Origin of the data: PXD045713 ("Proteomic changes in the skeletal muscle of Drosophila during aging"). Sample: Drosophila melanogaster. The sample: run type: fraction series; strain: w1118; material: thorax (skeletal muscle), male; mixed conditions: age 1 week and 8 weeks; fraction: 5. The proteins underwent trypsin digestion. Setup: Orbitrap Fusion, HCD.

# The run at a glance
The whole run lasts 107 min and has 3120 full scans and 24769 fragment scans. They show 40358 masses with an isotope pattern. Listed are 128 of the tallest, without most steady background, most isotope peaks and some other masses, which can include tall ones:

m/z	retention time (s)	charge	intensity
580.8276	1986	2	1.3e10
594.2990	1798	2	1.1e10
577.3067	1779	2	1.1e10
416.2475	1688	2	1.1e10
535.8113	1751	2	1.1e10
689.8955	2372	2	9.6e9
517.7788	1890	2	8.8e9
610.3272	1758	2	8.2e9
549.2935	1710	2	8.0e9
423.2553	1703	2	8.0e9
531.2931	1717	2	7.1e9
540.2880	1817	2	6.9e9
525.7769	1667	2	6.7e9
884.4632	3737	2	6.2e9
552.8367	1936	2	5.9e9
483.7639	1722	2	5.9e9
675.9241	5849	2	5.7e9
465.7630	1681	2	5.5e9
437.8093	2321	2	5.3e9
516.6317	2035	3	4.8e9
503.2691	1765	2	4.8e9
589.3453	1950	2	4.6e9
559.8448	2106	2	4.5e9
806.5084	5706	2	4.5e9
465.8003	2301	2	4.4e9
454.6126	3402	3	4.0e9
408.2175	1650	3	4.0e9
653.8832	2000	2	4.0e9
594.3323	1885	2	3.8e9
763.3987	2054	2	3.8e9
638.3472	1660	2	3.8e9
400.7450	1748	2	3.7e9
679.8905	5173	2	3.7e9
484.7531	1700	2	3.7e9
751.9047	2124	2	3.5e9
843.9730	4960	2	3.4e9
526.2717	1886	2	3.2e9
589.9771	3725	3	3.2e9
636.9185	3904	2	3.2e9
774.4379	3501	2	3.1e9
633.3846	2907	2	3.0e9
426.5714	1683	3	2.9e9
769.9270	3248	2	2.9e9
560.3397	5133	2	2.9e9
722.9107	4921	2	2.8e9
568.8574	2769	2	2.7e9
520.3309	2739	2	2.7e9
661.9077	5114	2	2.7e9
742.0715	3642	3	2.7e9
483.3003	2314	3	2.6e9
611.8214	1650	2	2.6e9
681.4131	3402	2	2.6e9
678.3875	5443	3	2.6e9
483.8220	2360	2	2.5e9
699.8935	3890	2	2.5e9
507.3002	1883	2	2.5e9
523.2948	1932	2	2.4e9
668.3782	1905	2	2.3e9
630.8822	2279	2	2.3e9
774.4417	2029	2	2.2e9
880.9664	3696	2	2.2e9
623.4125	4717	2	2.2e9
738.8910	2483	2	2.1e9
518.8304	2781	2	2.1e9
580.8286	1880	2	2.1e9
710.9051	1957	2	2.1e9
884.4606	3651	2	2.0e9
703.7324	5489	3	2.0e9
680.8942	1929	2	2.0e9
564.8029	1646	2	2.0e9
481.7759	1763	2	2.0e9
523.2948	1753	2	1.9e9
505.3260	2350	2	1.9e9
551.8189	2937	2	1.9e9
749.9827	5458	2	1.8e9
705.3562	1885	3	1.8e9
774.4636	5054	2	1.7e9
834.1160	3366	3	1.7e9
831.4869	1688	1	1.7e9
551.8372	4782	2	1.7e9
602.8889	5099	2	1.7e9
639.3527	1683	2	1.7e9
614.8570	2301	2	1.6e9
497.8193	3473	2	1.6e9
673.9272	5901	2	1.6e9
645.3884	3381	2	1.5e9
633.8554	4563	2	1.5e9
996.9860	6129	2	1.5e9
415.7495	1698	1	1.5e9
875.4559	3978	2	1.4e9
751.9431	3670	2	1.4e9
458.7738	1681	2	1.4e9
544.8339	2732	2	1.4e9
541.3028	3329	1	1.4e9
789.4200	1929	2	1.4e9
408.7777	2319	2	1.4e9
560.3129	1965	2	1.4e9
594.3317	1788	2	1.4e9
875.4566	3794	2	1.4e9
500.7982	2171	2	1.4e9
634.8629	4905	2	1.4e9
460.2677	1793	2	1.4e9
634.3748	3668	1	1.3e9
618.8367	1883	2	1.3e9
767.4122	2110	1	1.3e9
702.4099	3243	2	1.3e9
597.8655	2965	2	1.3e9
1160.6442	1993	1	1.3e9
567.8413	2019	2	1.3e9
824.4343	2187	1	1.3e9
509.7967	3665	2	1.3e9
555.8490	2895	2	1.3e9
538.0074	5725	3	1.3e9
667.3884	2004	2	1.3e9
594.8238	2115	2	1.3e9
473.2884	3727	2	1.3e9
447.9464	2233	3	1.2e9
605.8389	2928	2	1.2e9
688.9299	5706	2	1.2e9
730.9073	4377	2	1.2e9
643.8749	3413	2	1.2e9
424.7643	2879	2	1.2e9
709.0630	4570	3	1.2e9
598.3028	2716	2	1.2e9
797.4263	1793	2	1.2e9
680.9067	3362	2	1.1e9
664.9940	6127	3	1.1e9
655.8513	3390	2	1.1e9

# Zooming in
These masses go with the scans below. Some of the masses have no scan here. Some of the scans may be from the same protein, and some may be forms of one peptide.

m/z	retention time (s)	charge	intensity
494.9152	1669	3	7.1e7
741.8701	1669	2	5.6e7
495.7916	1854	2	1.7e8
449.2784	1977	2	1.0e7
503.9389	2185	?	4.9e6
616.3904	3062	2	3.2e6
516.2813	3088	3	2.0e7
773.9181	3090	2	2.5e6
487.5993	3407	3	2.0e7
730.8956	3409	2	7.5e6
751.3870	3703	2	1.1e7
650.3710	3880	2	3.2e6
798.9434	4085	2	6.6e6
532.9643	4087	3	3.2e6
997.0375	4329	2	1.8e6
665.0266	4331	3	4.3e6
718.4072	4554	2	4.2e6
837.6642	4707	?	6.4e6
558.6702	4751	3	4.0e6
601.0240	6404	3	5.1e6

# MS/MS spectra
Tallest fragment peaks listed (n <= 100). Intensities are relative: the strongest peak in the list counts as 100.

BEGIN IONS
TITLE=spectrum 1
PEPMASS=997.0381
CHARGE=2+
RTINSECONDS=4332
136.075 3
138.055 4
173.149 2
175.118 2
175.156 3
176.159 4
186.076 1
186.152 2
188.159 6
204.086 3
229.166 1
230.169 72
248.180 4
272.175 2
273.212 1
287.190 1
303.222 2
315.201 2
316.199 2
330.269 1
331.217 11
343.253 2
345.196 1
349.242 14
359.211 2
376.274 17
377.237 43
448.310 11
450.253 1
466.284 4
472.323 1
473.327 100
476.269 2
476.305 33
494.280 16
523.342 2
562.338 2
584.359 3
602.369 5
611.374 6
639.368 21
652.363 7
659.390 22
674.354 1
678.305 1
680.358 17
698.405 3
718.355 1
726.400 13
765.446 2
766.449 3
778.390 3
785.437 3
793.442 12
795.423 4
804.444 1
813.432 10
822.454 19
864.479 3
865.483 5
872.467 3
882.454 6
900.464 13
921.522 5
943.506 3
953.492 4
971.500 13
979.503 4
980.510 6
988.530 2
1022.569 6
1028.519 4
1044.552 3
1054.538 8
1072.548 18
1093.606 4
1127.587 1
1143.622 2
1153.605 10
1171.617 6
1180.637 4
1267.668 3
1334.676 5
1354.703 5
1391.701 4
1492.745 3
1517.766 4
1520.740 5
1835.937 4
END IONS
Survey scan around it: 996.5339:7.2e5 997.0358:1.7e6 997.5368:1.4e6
Top hit: [TMT6plex]-FVYSSSATVYGEPK[TMT6plex] [99%]
Fragment annotation:
ion	m/z
y2+	473.33
intact tag	230.17
b1+	377.24
b2+	476.31
y4+	659.39
b3+	639.37
y5+	822.45
b8+	1072.55
y1+	376.27
a1+	349.24
b7+	971.50
b6+	900.46
b4+	726.40
a2+	448.31
b9-H2O+	1153.61
b5+	813.43
b8-H2O+	1054.54
b6-H2O+	882.45
y7+	1022.57
b9+	1171.62
a3+	611.37
b10+	1334.68
y6+	921.52
b12+	1520.74
y3+	602.37
y11+	1354.70
b7-H2O+	953.49
y12+	1517.77
y9+	1180.64
b11+	1391.70
y8+	1093.61
b5-H2O+	795.42
a4+	698.41
a6+	872.47
Y immonium	136.08
y10+	1267.67
y3-H2O+	584.36
a7+	943.51
a5+	785.44
a8+	1044.55
a12+	1492.75
a9+	1143.62
precursor-NH3++	988.53
y5-H2O+	804.44

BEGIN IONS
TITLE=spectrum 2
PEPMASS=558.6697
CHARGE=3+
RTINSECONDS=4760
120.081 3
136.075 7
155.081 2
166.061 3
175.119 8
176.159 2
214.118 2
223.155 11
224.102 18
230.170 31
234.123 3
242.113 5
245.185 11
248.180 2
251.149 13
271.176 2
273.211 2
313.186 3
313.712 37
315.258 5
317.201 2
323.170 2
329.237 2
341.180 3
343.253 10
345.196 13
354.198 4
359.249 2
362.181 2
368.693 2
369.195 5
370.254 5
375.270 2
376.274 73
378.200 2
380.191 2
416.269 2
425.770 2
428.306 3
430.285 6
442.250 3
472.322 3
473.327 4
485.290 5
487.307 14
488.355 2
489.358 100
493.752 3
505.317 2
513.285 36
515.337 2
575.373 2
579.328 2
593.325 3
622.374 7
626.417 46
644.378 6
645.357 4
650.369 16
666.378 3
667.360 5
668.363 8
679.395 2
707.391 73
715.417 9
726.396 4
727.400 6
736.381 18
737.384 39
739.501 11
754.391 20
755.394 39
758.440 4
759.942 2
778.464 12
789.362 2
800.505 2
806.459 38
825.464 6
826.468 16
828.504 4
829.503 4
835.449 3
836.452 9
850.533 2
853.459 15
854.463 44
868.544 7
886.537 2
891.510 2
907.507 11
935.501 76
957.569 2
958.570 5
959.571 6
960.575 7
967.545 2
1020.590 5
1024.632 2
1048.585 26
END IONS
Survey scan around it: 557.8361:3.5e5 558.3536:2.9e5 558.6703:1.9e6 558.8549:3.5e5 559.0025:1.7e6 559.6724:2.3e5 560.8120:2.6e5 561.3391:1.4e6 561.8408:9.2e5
Top hit: [TMT6plex]-LSGYGVELHLK[TMT6plex] [99%]
Fragment annotation:
ion	m/z
y2+	489.36
b7+	935.50
y1+	376.27
b5+	707.39
y3+	626.42
b6+	806.46
y3++	313.71
intact tag	230.17
b8+	1048.59
b4+	650.37
b3+	487.31
LH internal	251.15
a6+	778.46
LH-CO internal	223.16
y2++	245.19
y4+	739.50
a7+	907.51
b1+	343.25
Y immonium	136.08
a4+	622.37
y5+	868.54
b2+	430.29
a8+	1020.59
a1+	315.26
y4++	370.25
b9++	593.33
y10++	666.38
a5+	679.40
y7+	1024.63
y5-H2O+	850.53
ELH internal	380.19
y5-H2O++	425.77
ELH-H2O internal	362.18
y1-NH3+	359.25

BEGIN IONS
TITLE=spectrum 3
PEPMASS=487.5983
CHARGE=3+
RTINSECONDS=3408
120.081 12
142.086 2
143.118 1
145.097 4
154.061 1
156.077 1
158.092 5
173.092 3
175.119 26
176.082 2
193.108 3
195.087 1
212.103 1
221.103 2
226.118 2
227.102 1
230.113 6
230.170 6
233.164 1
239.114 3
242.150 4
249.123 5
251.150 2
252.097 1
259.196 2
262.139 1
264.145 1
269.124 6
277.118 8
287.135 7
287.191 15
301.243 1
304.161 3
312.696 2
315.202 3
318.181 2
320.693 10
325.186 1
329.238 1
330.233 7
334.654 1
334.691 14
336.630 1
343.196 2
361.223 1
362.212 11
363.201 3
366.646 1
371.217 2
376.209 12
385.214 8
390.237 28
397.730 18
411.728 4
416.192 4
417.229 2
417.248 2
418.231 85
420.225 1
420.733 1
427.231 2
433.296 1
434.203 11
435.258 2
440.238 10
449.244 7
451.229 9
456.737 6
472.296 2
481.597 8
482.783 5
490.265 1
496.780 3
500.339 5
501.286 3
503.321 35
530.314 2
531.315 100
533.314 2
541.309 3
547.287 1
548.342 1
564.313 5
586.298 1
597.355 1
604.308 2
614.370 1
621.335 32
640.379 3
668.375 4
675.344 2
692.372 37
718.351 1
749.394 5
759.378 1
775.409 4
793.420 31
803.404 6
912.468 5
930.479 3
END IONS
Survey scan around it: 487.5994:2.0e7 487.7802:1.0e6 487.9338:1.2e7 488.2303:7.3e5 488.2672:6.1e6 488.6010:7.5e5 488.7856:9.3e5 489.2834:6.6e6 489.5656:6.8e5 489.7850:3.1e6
Top hit: [TMT6plex]-GMLHTAGLFER [99%]
Fragment annotation:
ion	m/z
b3+	531.32
b2+	418.23
y6+	692.37
a3+	503.32
y5+	621.34
y7+	793.42
a2+	390.24
y1+	175.12
b1+	287.19
b4++	334.69
b5-H2O++	376.21
F immonium	120.08
y3-NH3+	434.20
b7-H2O++	440.24
y3+	451.23
precursor-H2O+++	481.60
b5++	385.21
FE internal	277.12
b7++	449.24
y2-NH3+	287.14
intact tag	230.17
y8-H2O++	456.74
TAG internal	230.11
y1-NH3+	158.09
FE-CO internal	249.12
y4+	564.31
y8-H2O+	912.47
b6-H2O++	411.73
AGL internal	242.15
TA-CO internal	145.10
b4+	668.38
y7-H2O+	775.41
a4+	640.38
y2+	304.16
b8-H2O++	496.78
y8+	930.48
HT internal	239.11
TA internal	173.09
y5-NH3+	604.31
HT-H2O internal	221.10
GLF internal	318.18
TAGL internal	343.20
LH internal	251.15
a1+	259.20
y3++	226.12
y6-NH3+	675.34
y4-NH3+	547.29
b6++	420.73
TAG-H2O internal	212.10

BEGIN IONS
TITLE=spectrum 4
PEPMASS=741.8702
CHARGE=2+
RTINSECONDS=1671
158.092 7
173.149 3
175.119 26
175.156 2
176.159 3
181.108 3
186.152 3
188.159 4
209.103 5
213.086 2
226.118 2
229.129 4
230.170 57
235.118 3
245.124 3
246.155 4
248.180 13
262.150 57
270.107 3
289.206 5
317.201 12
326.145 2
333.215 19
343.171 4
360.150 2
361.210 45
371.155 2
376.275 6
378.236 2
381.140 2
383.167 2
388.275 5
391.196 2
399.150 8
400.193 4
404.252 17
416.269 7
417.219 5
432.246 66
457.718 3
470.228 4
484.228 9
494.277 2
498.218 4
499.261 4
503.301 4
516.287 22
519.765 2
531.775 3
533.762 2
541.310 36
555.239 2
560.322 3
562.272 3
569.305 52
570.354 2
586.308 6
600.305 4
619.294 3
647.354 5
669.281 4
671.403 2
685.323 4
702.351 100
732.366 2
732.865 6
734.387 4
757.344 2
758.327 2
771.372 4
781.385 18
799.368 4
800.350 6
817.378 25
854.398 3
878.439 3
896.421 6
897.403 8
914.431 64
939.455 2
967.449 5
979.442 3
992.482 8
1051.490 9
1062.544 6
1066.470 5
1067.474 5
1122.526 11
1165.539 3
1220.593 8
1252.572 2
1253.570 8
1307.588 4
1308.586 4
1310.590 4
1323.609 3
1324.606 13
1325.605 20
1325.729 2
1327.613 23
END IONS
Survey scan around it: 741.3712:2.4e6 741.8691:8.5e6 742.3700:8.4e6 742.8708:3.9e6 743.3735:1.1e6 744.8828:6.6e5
Top hit: [TMT6plex]-MAHPDGEVGNAR [99%]
Fragment annotation:
ion	m/z
y7+	702.35
b2+	432.25
y9+	914.43
intact tag	230.17
b3+	569.31
b1+	361.21
a3+	541.31
y1+	175.12
y8+	817.38
y5+	516.29
a1+	333.22
b5+	781.39
a2+	404.25
y11+	1122.53
b7++	484.23
y10+	1051.49
PDGE internal	399.15
y9-NH3+	897.40
y1-NH3+	158.09
precursor-H2O++	732.87
y9-H2O+	896.42
y8-NH3+	800.35
AH internal	209.10
b7+	967.45
y4+	417.22
y2+	246.16
y3-NH3+	343.17
y8-H2O+	799.37
y4-NH3+	400.19
y7-NH3+	685.32
y2-NH3+	229.13
y5-NH3+	499.26
PDGEV internal	498.22
y9++	457.72
b9++	562.27
PDG internal	270.11
HP internal	235.12
AH-CO internal	181.11
b10++	619.29
b8++	533.76
PD internal	213.09
PDGEVG internal	555.24
a7+	939.46

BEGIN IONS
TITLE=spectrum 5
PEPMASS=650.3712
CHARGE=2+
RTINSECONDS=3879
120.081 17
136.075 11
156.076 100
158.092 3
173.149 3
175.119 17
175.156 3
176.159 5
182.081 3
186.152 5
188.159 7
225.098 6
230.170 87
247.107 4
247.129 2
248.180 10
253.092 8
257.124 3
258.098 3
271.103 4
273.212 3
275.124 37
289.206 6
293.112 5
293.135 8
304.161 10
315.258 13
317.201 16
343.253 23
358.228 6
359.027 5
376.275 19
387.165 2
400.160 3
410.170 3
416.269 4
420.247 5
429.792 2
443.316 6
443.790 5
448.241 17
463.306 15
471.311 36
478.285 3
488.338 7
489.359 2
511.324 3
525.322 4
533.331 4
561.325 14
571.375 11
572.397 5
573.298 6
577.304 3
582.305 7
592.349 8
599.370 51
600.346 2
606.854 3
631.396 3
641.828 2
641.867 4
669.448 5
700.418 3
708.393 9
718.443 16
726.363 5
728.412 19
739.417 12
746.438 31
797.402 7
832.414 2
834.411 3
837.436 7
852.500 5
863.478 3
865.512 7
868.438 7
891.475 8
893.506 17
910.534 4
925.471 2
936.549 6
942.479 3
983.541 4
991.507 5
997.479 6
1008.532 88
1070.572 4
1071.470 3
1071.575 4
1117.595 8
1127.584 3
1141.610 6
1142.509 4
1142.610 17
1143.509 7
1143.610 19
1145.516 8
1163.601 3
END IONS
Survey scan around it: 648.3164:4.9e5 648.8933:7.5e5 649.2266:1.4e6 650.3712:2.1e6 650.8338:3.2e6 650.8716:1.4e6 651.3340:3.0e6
Top hit: [TMT6plex]-SMLFESK[TMT6plex] [99%]
Fragment annotation:
ion	m/z
intact tag	230.17
y1+	376.28
b2+	448.24
F immonium	120.08
b1+	317.20
y2+	463.31
b3+	561.33
y4+	739.42
b4+	708.39
y3+	592.35
b5+	837.44
a1+	289.21
y5+	852.50
a2+	420.25
y6+	983.54
a3+	533.33

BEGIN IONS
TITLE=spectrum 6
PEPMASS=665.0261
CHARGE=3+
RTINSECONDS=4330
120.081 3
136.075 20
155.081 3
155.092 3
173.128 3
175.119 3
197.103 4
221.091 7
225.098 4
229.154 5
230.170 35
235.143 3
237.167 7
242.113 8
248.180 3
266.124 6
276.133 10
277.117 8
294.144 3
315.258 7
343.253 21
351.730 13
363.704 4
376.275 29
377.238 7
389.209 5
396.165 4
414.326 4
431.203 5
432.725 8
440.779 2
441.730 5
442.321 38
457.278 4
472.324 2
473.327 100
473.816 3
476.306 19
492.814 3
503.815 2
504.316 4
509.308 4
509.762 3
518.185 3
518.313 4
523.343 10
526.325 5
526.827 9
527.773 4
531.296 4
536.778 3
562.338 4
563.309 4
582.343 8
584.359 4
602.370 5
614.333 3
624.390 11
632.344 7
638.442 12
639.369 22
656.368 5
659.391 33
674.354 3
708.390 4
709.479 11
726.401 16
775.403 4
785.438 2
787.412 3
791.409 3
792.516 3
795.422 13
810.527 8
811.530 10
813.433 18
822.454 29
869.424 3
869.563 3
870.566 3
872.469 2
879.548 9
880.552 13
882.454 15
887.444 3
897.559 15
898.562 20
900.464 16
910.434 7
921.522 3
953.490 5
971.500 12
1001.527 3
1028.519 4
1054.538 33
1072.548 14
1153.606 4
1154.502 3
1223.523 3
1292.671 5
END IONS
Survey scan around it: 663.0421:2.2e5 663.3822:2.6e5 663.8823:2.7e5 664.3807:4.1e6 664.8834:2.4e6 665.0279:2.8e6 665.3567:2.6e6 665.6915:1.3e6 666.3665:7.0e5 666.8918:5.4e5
The same neutral mass as scan 1, in a different charge state and at about the same time. The peaks in common include that scan's b7+, b8+, y1+, y2+, y3+, y4+, y5+ and y6+.
Top hit: [TMT6plex]-FVYSSSATVYGEPK[TMT6plex] [99%]
Fragment annotation:
ion	m/z
y2+	473.33
intact tag	230.17
y4+	659.39
b8-H2O+	1054.54
y5+	822.45
y1+	376.28
b3+	639.37
Y immonium	136.08
b2+	476.31
b5+	813.43
b6+	900.46
b4+	726.40
b6-H2O+	882.45
b8+	1072.55
b5-H2O+	795.42
b7+	971.50
b1+	377.24
y2++	237.17
YG internal	221.09
y3+	602.37
b7-H2O+	953.49
b4-H2O+	708.39
y3-H2O+	584.36
b9-H2O+	1153.61
y6+	921.52
F immonium	120.08
a5+	785.44
a6+	872.47

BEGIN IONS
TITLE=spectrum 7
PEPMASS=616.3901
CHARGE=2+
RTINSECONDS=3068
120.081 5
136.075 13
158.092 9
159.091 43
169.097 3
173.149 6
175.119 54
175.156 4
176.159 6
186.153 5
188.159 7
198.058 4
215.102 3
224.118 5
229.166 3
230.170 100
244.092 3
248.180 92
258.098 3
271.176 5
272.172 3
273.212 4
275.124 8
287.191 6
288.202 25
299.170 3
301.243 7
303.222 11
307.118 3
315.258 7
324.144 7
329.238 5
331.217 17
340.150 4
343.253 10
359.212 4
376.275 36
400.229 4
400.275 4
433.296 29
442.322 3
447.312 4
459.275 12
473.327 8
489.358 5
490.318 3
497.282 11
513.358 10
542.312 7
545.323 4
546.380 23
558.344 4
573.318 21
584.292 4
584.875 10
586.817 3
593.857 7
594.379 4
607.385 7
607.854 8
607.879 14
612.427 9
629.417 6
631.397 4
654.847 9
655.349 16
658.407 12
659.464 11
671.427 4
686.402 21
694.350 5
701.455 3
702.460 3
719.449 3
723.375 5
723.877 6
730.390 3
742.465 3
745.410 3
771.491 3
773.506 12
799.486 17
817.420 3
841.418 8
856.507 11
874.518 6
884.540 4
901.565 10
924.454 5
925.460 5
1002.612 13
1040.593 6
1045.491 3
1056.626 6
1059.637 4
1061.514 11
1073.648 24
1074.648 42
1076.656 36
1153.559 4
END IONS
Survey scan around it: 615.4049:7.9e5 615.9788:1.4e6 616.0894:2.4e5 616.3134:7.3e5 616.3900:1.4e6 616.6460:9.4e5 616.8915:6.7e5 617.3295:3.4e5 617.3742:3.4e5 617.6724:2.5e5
Top hit: [TMT6plex]-TQNLLGK[TMT6plex] [99%]
Fragment annotation:
ion	m/z
intact tag	230.17
y1+	376.28
y2+	433.30
y3+	546.38
b4+	686.40
b3+	573.32
b5+	799.49
b1+	331.22
precursor-NH3++	607.88
a4+	658.41
y5+	773.51
b2+	459.28
y4+	659.46
a1+	303.22
b6+	856.51
y6+	901.57
precursor-H2O++	607.39
a3+	545.32
y6-NH3+	884.54
a5+	771.49

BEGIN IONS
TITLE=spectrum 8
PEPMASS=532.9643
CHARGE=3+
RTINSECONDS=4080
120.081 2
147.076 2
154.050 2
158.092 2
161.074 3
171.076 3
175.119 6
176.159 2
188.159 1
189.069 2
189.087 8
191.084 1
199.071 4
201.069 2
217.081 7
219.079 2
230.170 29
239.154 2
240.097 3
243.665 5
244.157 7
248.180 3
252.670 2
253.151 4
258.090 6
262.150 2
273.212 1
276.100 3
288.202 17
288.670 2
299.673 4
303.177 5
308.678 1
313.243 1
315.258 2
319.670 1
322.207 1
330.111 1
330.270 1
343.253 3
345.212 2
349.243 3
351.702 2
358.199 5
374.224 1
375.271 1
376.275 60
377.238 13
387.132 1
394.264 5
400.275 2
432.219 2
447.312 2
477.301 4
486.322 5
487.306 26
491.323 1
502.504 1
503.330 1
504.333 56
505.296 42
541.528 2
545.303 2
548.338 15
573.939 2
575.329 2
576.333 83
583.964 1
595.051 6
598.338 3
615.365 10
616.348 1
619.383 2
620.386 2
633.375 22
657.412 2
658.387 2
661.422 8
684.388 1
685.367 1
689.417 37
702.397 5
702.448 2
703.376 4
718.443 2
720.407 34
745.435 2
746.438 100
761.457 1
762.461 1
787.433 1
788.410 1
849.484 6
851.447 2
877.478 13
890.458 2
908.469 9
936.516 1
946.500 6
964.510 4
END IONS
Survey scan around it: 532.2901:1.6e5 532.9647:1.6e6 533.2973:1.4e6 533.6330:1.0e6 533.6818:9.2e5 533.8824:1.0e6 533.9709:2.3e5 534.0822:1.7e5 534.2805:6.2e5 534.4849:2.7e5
Top hit: [TMT6plex]-FQALGMSEQK[TMT6plex] [99%]
Fragment annotation:
ion	m/z
b5+	746.44
b3+	576.33
y1+	376.28
y2+	504.33
b2+	505.30
b4+	689.42
y4+	720.41
intact tag	230.17
y2-NH3+	487.31
y3+	633.38
a3+	548.34
b1+	377.24
b6+	877.48
y3-H2O+	615.37
y6+	908.47
SE-CO internal	189.09
a4+	661.42
SE internal	217.08
y2-NH3++	244.16
a6+	849.48
b7-H2O+	946.50
GMS-H2O internal	258.09
y4-H2O+	702.40
y2-H2O+	486.32
a2+	477.30
b7+	964.51
SE-H2O internal	199.07
y4-NH3+	703.38
a1+	349.24
GMS internal	276.10
GM-CO internal	161.07
y5+	851.45
y2++	252.67
MS-H2O internal	201.07
y6-H2O+	890.46
GM internal	189.07
a5+	718.44
MS internal	219.08
F immonium	120.08
y4-H2O++	351.70
y3-NH3+	616.35
MS-CO internal	191.08
y3-NH3++	308.68
a7+	936.52

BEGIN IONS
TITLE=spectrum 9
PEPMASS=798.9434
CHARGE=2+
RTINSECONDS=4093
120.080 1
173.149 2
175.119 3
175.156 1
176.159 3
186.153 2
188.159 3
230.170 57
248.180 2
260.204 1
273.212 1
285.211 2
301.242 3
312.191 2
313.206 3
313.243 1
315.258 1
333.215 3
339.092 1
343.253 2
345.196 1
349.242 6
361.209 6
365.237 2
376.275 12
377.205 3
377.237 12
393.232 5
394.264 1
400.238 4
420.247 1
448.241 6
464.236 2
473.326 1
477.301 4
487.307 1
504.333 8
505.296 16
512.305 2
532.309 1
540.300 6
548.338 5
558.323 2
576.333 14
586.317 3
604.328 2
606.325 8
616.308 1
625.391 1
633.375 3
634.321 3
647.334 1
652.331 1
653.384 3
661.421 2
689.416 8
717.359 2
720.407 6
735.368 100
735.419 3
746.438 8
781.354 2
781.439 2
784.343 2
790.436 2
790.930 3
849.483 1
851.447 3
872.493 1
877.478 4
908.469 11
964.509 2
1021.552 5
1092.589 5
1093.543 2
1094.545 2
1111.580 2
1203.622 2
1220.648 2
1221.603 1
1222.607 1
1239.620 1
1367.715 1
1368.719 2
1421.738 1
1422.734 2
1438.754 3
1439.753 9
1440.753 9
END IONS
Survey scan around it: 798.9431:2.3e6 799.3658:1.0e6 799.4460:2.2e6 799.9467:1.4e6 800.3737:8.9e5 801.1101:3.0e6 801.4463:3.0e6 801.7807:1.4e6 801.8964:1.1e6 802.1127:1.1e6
Same neutral mass as scan 8, in a different charge state and at about the same time. The peaks in common include that scan's b6+, b7+, y1+, y2+, y3+, y4+, y5+ and y6+.
Top hit: [TMT6plex]-FQALGMSEQK[TMT6plex] [99%]
Fragment annotation:
ion	m/z
intact tag	230.17
b2+	505.30
b3+	576.33
y1+	376.28
b1+	377.24
y6+	908.47
y2+	504.33
b4+	689.42
b5+	746.44
y4+	720.41
a1+	349.24
y7+	1021.55
a3+	548.34
y8+	1092.59
b6+	877.48
a2+	477.30
y3+	633.38
y5+	851.45
b7+	964.51
y9+	1220.65
b3-H2O+	558.32
a4+	661.42
precursor-NH3++	790.44
b8+	1093.54
y2-NH3+	487.31
a6+	849.48
F immonium	120.08
b9+ M+1	1222.61
b9+	1221.60

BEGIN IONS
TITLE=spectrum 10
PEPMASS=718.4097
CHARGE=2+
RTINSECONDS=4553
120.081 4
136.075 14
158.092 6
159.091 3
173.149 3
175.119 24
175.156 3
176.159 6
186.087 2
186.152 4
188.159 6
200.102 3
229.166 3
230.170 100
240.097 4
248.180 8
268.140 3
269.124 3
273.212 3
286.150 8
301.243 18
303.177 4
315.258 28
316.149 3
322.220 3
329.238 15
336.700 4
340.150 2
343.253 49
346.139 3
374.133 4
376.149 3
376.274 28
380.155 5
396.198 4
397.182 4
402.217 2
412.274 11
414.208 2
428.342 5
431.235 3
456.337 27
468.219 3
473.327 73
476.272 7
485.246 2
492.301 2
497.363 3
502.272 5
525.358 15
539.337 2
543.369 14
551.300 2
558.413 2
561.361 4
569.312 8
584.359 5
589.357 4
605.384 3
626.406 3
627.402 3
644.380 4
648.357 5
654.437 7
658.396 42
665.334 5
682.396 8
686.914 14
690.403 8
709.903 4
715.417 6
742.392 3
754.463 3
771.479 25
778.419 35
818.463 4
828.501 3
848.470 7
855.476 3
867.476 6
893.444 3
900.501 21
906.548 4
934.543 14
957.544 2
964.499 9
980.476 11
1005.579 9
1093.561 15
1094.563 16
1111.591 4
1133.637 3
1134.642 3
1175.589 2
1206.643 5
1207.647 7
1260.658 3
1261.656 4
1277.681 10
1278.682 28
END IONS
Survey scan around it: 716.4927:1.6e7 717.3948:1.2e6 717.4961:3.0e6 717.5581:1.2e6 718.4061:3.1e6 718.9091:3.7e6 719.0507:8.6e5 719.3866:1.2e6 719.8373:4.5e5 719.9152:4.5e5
Top hit: [TMT6plex]-LLSDLYAQQR [99%]
Fragment annotation:
ion	m/z
intact tag	230.17
b1+	343.25
b4+	658.40
y6+	778.42
a1+	315.26
b2+	456.34
b5+	771.48
y1+	175.12
y9+ M+1	1094.56
y9+	1093.56
b3-H2O+	525.36
b3+	543.37
b6+	934.54
Y immonium	136.08
y8+	980.48
b7+	1005.58
y2-NH3+	286.15
y1-NH3+	158.09
y4+	502.27
y5+	665.33
a2+	428.34
a6+	906.55
y2+	303.18
LSD internal	316.15
b8+ M+1	1134.64
y7+	893.44
y3+	431.24
b8+	1133.64
y3-NH3+	414.21
y4-NH3+	485.25

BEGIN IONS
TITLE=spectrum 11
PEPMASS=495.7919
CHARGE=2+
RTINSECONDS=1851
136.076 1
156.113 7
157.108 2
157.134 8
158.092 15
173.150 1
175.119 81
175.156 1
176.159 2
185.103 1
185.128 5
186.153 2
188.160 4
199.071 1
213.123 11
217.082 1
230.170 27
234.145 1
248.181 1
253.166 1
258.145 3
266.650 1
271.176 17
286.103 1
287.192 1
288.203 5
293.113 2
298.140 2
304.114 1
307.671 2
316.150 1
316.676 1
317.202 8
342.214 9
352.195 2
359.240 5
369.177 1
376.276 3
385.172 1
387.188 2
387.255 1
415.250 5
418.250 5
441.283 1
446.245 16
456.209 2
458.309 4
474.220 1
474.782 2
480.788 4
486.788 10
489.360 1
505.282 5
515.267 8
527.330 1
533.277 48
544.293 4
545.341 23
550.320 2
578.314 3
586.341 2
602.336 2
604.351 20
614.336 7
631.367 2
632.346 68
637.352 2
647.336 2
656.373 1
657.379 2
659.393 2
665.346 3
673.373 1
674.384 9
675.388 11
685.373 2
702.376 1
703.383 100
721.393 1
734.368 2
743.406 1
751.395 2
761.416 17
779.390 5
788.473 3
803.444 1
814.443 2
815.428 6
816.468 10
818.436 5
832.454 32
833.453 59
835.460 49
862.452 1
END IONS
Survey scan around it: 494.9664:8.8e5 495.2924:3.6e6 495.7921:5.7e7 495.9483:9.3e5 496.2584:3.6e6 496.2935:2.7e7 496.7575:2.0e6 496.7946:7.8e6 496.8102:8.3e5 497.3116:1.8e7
Top hit: [TMT6plex]-SESVAIR [99%]
Fragment annotation:
ion	m/z
b5+	703.38
y1+	175.12
b4+	632.35
b3+	533.28
intact tag	230.17
y5+	545.34
a4+	604.35
y2-NH3+	271.18
b2+	446.25
y1-NH3+	158.09
a5+	675.39
precursor-H2O++	486.79
b6+	816.47
y3-NH3+	342.21
y6+	674.38
b1+	317.20
AI-CO internal	157.13
b3-H2O+	515.27
b4-H2O+	614.34
a2+	418.25
y3+	359.24
a3+	505.28
y2+	288.20
AI internal	185.13
y4+	458.31
a6+	788.47
SVA internal	258.15
b5-H2O+	685.37
y1-H2O+	157.11
ESVA internal	387.19
ESV-H2O internal	298.14
ES internal	217.08
y6-H2O+	656.37
ESV internal	316.15
y5-H2O+	527.33
ES-H2O internal	199.07
y4-NH3+	441.28

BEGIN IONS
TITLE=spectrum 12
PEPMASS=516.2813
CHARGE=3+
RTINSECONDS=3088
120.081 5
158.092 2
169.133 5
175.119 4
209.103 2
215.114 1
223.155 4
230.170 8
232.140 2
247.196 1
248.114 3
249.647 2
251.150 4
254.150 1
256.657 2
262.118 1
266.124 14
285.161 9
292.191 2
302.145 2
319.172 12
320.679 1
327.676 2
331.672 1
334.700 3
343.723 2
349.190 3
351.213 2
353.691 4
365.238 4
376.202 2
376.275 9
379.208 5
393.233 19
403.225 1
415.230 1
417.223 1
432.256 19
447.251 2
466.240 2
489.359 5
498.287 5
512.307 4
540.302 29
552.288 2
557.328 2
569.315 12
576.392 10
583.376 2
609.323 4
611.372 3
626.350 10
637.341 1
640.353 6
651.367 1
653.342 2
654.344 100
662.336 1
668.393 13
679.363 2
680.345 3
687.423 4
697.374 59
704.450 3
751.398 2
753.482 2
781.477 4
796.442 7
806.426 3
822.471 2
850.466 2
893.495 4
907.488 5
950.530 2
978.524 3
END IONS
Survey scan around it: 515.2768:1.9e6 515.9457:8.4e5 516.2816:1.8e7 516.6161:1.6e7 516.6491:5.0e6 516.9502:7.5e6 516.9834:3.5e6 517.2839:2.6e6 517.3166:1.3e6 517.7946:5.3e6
Top hit: [TMT6plex]-YFNPVGAHISGR [99%]
Fragment annotation:
ion	m/z
b3+	654.34
y7+	697.37
b2+	540.30
y4+	432.26
b1+	393.23
GAH internal	266.12
y3+	319.17
y5+	569.32
a3+	626.35
y5++	285.16
intact tag	230.17
y8+	796.44
y6+	640.35
F immonium	120.08
b6+	907.49
GAHI internal	379.21
y1+	175.12
HI-CO internal	223.16
y9+	893.50
HI internal	251.15
a2+	512.31
a1+	365.24
b7+	978.52
y7-NH3+	680.35
y7++	349.19
AH internal	209.10
b5+	850.47
b4+	751.40
y5-NH3+	552.29
y7-H2O+	679.36
y3-NH3+	302.15
y9++	447.25
y1-NH3+	158.09
y2+	232.14
a7+	950.53
a5+	822.47
PVG internal	254.15
y6++	320.68
FN internal	262.12
y2-NH3+	215.11
y4-NH3+	415.23

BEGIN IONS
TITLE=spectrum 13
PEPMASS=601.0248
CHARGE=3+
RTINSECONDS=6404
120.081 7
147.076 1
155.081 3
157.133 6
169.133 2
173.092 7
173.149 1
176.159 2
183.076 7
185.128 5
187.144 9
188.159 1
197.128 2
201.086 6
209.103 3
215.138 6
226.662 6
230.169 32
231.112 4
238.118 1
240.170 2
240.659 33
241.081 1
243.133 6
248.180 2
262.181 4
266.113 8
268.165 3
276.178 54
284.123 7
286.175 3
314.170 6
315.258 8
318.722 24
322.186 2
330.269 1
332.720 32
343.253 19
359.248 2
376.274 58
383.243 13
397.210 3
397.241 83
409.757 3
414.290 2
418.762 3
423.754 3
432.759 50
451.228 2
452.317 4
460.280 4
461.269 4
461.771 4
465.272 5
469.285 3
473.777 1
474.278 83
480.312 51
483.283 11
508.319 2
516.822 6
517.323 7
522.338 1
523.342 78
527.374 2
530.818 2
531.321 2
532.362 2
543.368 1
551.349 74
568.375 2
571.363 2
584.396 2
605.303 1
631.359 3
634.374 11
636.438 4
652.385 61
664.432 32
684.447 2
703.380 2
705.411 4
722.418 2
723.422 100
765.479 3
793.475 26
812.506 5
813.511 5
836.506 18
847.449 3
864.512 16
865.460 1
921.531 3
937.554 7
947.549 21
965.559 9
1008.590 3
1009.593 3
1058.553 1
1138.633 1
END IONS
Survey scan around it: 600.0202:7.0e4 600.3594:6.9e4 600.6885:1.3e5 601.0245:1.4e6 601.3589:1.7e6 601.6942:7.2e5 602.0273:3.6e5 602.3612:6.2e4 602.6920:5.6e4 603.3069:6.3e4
Top hit: [TMT6plex]-IHALEATIAEFK[TMT6plex] [99%]
Fragment annotation:
ion	m/z
y4+	723.42
b7-H2O++	474.28
b5++	397.24
y2+	523.34
b3+	551.35
y3+	652.39
y1+	376.27
b3++	276.18
b2+	480.31
b6++	432.76
b2++	240.66
b4+	664.43
b4++	332.72
intact tag	230.17
b5+	793.48
b7-H2O+	947.55
b1+	343.25
y5+	836.51
b6+	864.51
b7++	483.28
y3-H2O+	634.37
TI-CO internal	187.14
b7+	965.56
a1+	315.26
AT internal	173.09
y6+	937.55
F immonium	120.08
EA-H2O internal	183.08
EA internal	201.09
AL-CO internal	157.13
LE internal	243.13
ALE internal	314.17
TI internal	215.14
AL internal	185.13
y4-H2O+	705.41
a4+	636.44
a2+	452.32
a5+	765.48
b6-H2O++	423.75
y7+ M+1	1009.59
y7+	1008.59
HA internal	209.10
ATI-H2O internal	268.17
AT-H2O internal	155.08
ATI internal	286.18
b8-H2O++ M+1	531.32
HALE internal	451.23
TI-H2O internal	197.13
b8-H2O++	530.82
y1-NH3+	359.25
HAL internal	322.19

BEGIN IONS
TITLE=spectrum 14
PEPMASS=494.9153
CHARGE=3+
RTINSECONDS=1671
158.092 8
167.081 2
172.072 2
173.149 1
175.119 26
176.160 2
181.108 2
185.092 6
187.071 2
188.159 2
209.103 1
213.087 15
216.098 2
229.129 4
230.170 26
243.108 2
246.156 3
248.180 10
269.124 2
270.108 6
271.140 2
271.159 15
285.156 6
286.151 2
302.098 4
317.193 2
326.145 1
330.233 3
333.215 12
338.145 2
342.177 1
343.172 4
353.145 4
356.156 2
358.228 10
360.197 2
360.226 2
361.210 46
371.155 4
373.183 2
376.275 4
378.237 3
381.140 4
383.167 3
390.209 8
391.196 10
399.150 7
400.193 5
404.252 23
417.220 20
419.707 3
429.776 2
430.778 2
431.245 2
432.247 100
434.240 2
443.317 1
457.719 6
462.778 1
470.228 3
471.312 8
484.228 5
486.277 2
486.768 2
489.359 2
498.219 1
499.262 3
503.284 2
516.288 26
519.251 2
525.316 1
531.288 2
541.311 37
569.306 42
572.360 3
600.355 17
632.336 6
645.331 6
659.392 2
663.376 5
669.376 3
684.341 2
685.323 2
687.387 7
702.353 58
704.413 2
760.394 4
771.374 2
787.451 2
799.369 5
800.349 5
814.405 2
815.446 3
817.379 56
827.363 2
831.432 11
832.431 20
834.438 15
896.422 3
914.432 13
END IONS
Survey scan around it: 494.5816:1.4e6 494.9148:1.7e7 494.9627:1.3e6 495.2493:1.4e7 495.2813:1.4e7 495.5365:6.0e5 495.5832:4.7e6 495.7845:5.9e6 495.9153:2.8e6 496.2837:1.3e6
The same neutral mass as scan 4, in a different charge state and at about the same time. The peaks in common include that scan's y1+, y2+, y4+, y5+, y7+, y8+, y9+ and y9++.
Top hit: [TMT6plex]-MAHPDGEVGNAR [99%]
Fragment annotation:
ion	m/z
b2+	432.25
y7+	702.35
y8+	817.38
b1+	361.21
b3+	569.31
a3+	541.31
y5+	516.29
intact tag	230.17
y1+	175.12
a2+	404.25
y4+	417.22
PD internal	213.09
y9+	914.43
a1+	333.22
b5++	391.20
y1-NH3+	158.09
PDGE internal	399.15
PDG internal	270.11
y9++	457.72
b3++	285.16
PD-CO internal	185.09
y6+	645.33
y8-H2O+	799.37
b7++	484.23
y8-NH3+	800.35
y4-NH3+	400.19
y2-NH3+	229.13
DGE internal	302.10
y3-NH3+	343.17
y5-NH3+	499.26
y2+	246.16
b6++	419.71
y9-H2O+	896.42
y7-NH3+	685.32
y7-H2O+	684.34
GNA internal	243.11
AH-CO internal	181.11
GE internal	187.07
y3+	360.20
GN internal	172.07
VGN internal	271.14
PDGEV internal	498.22
AH internal	209.10
VGNA internal	342.18

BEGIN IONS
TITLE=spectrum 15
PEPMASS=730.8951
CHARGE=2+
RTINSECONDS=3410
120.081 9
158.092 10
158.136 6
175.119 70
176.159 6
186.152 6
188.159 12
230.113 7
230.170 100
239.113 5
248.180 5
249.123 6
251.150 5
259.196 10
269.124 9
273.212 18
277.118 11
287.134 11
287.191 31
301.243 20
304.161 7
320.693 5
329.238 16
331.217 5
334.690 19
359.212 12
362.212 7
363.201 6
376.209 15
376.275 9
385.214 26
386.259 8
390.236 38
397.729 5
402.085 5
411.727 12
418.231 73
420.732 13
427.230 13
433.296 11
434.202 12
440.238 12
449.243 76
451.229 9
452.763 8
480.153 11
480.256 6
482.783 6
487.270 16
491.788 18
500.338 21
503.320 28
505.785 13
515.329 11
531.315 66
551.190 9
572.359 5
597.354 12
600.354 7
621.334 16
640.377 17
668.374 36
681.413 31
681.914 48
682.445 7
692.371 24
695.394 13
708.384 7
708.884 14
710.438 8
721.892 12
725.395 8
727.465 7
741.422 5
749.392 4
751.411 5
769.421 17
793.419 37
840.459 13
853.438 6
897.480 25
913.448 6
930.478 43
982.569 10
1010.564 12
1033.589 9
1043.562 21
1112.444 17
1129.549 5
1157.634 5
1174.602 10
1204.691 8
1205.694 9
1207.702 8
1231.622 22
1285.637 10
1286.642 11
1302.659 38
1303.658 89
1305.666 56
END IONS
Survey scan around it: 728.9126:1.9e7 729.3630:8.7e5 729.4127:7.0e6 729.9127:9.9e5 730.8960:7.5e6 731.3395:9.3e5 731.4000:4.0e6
Same neutral mass as scan 3, at another charge and at about the same time. The peaks in common include scan 3's b7++, y1+, y2+, y3+, y5+, y6+, y7+ and y8+.
Top hit: [TMT6plex]-GMLHTAGLFER [99%]
Fragment annotation:
ion	m/z
intact tag	230.17
b7++	449.24
b2+	418.23
y1+	175.12
b3+	531.32
y8+	930.48
a2+	390.24
y7+	793.42
b4+	668.37
b1+	287.19
a3+	503.32
b5++	385.21
b7+	897.48
y6+	692.37
y9+	1043.56
a4+	640.38
b5+	769.42
y5+	621.33
b5-H2O++	376.21
b8++	505.79
b6++	420.73
b6+	840.46
b8+	1010.56
b7-H2O++	440.24
y3-NH3+	434.20
precursor-H2O++	721.89
b6-H2O++	411.73
FE internal	277.12
y2-NH3+	287.13
a1+	259.20
y1-NH3+	158.09
a8+	982.57
y10+	1174.60
F immonium	120.08
y3+	451.23
y2+	304.16
TAG internal	230.11
FE-CO internal	249.12
y8-NH3+	913.45
a5+	741.42
HT internal	239.11
LH internal	251.15
b9+	1157.63
b5-H2O+	751.41

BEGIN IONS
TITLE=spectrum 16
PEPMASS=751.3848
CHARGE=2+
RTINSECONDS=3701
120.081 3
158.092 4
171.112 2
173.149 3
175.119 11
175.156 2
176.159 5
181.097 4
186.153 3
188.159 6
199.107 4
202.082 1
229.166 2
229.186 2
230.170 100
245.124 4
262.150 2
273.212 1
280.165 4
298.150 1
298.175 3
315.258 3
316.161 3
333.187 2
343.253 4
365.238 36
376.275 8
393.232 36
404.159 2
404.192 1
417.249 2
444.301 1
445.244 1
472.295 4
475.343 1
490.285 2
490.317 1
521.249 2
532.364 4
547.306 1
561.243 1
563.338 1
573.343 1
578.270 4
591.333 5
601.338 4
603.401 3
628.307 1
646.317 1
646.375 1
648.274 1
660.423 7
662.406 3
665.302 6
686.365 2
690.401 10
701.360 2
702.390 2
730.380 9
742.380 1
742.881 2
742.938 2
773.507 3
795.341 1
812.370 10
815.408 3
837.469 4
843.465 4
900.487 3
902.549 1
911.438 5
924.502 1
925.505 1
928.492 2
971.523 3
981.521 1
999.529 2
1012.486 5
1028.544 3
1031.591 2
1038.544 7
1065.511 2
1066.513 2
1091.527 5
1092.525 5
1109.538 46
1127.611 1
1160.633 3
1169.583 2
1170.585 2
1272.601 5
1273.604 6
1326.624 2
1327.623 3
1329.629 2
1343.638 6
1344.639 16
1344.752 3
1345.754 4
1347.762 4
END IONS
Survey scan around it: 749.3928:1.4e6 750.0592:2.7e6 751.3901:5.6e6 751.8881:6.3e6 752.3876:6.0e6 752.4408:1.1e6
Top hit: [TMT6plex]-YPTVFSGGMASR [99%]
Fragment annotation:
ion	m/z
intact tag	230.17
y11+	1109.54
a1+	365.24
b1+	393.23
y1+	175.12
y8+	812.37
b4+	690.40
b8+	1038.54
y7+	665.30
y9+	911.44
b3+	591.33
y10+	1012.49
y11-H2O+ M+1	1092.53
y11-H2O+	1091.53
PTV-H2O internal	280.17
y6+	578.27
PT-H2O internal	181.10
y2-NH3+	245.12
PT internal	199.11
y1-NH3+	158.09
b5+	837.47
PTV internal	298.18
F immonium	120.08
y3-NH3+	316.16
a4+	662.41
PT-CO internal	171.11
y2+	262.15
b9+ M+1	1170.59
precursor-H2O++ M+1	742.88
y3+	333.19
y5+	521.25
b9+	1169.58
b2+	490.29
y8-NH3+	795.34
a3+	563.34
PTVF internal	445.24
y6-NH3+	561.24
b7+	981.52
b6+ M+1	925.51
SGG internal	202.08
precursor-H2O++	742.38
b6+	924.50
y7-NH3+	648.27
Probably co-isolated: [TMT6plex]-IEEEIGAGVK[TMT6plex], 2+, precursor 751.94. Ions: y1+ 376.28, b2+ 472.30, y2+ 475.34, y3+ 532.36, b3+ 601.34, y4+ 603.40, y5+ 660.42, b4+ 730.38, y6+ 773.51, b5+ 843.47, b6+ 900.49, y7+ 902.55, b7+ 971.52, b8+ 1028.54, y8+ 1031.59, b9+ 1127.61, y9+ 1160.63

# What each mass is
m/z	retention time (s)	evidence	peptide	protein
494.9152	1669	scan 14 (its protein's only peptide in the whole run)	[TMT6plex]-MAHPDGEVGNAR	(S)-2-hydroxy-acid oxidase (A1Z8D2) (rests on one peptide)
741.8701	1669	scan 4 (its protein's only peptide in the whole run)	[TMT6plex]-MAHPDGEVGNAR	(S)-2-hydroxy-acid oxidase (A1Z8D2) (rests on one peptide)
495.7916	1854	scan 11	[TMT6plex]-SESVAIR	Sccpdh2
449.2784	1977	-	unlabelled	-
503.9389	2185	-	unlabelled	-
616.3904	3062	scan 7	[TMT6plex]-TQNLLGK[TMT6plex]	Atg1
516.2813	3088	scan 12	[TMT6plex]-YFNPVGAHISGR	Gale
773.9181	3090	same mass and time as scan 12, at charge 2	[TMT6plex]-YFNPVGAHISGR	Gale
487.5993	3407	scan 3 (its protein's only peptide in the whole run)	[TMT6plex]-GMLHTAGLFER	LD05247p (Q7K2E1) (rests on one peptide)
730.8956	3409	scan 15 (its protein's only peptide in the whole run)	[TMT6plex]-GMLHTAGLFER	LD05247p (Q7K2E1) (rests on one peptide)
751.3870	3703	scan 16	[TMT6plex]-YPTVFSGGMASR	Sccpdh2
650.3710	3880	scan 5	[TMT6plex]-SMLFESK[TMT6plex]	Atg1
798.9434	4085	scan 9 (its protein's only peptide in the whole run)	[TMT6plex]-FQALGMSEQK[TMT6plex]	GlnRS (rests on one peptide)
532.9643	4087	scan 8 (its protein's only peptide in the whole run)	[TMT6plex]-FQALGMSEQK[TMT6plex]	GlnRS (rests on one peptide)
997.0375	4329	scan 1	[TMT6plex]-FVYSSSATVYGEPK[TMT6plex]	Gale
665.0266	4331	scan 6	[TMT6plex]-FVYSSSATVYGEPK[TMT6plex]	Gale
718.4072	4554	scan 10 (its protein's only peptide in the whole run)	[TMT6plex]-LLSDLYAQQR	Spn43Ad (rests on one peptide)
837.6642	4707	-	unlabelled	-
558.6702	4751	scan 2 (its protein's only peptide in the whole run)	[TMT6plex]-LSGYGVELHLK[TMT6plex]	Uggt (rests on one peptide)
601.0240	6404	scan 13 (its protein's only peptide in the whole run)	[TMT6plex]-IHALEATIAEFK[TMT6plex]	Uncharacterized protein, isoform C (A8JQY2) (rests on one peptide)

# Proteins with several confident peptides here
- Scans 1, 6 and 12: 2 peptides of UDP-glucose 4-epimerase (Gale, Q9W0P5). These scans cover residues 128-141 and 186-197 of its 350 residues.
- Scans 5 and 7: 2 peptides of Autophagy-related 1, isoform B (Atg1, Q8MQJ7). These scans cover residues 48-54 and 750-756 of its 855 residues.
- Scans 11 and 16: 2 peptides of RH49330p (Sccpdh2, Q9VG81). These scans cover residues 203-209 and 308-319 of its 431 residues.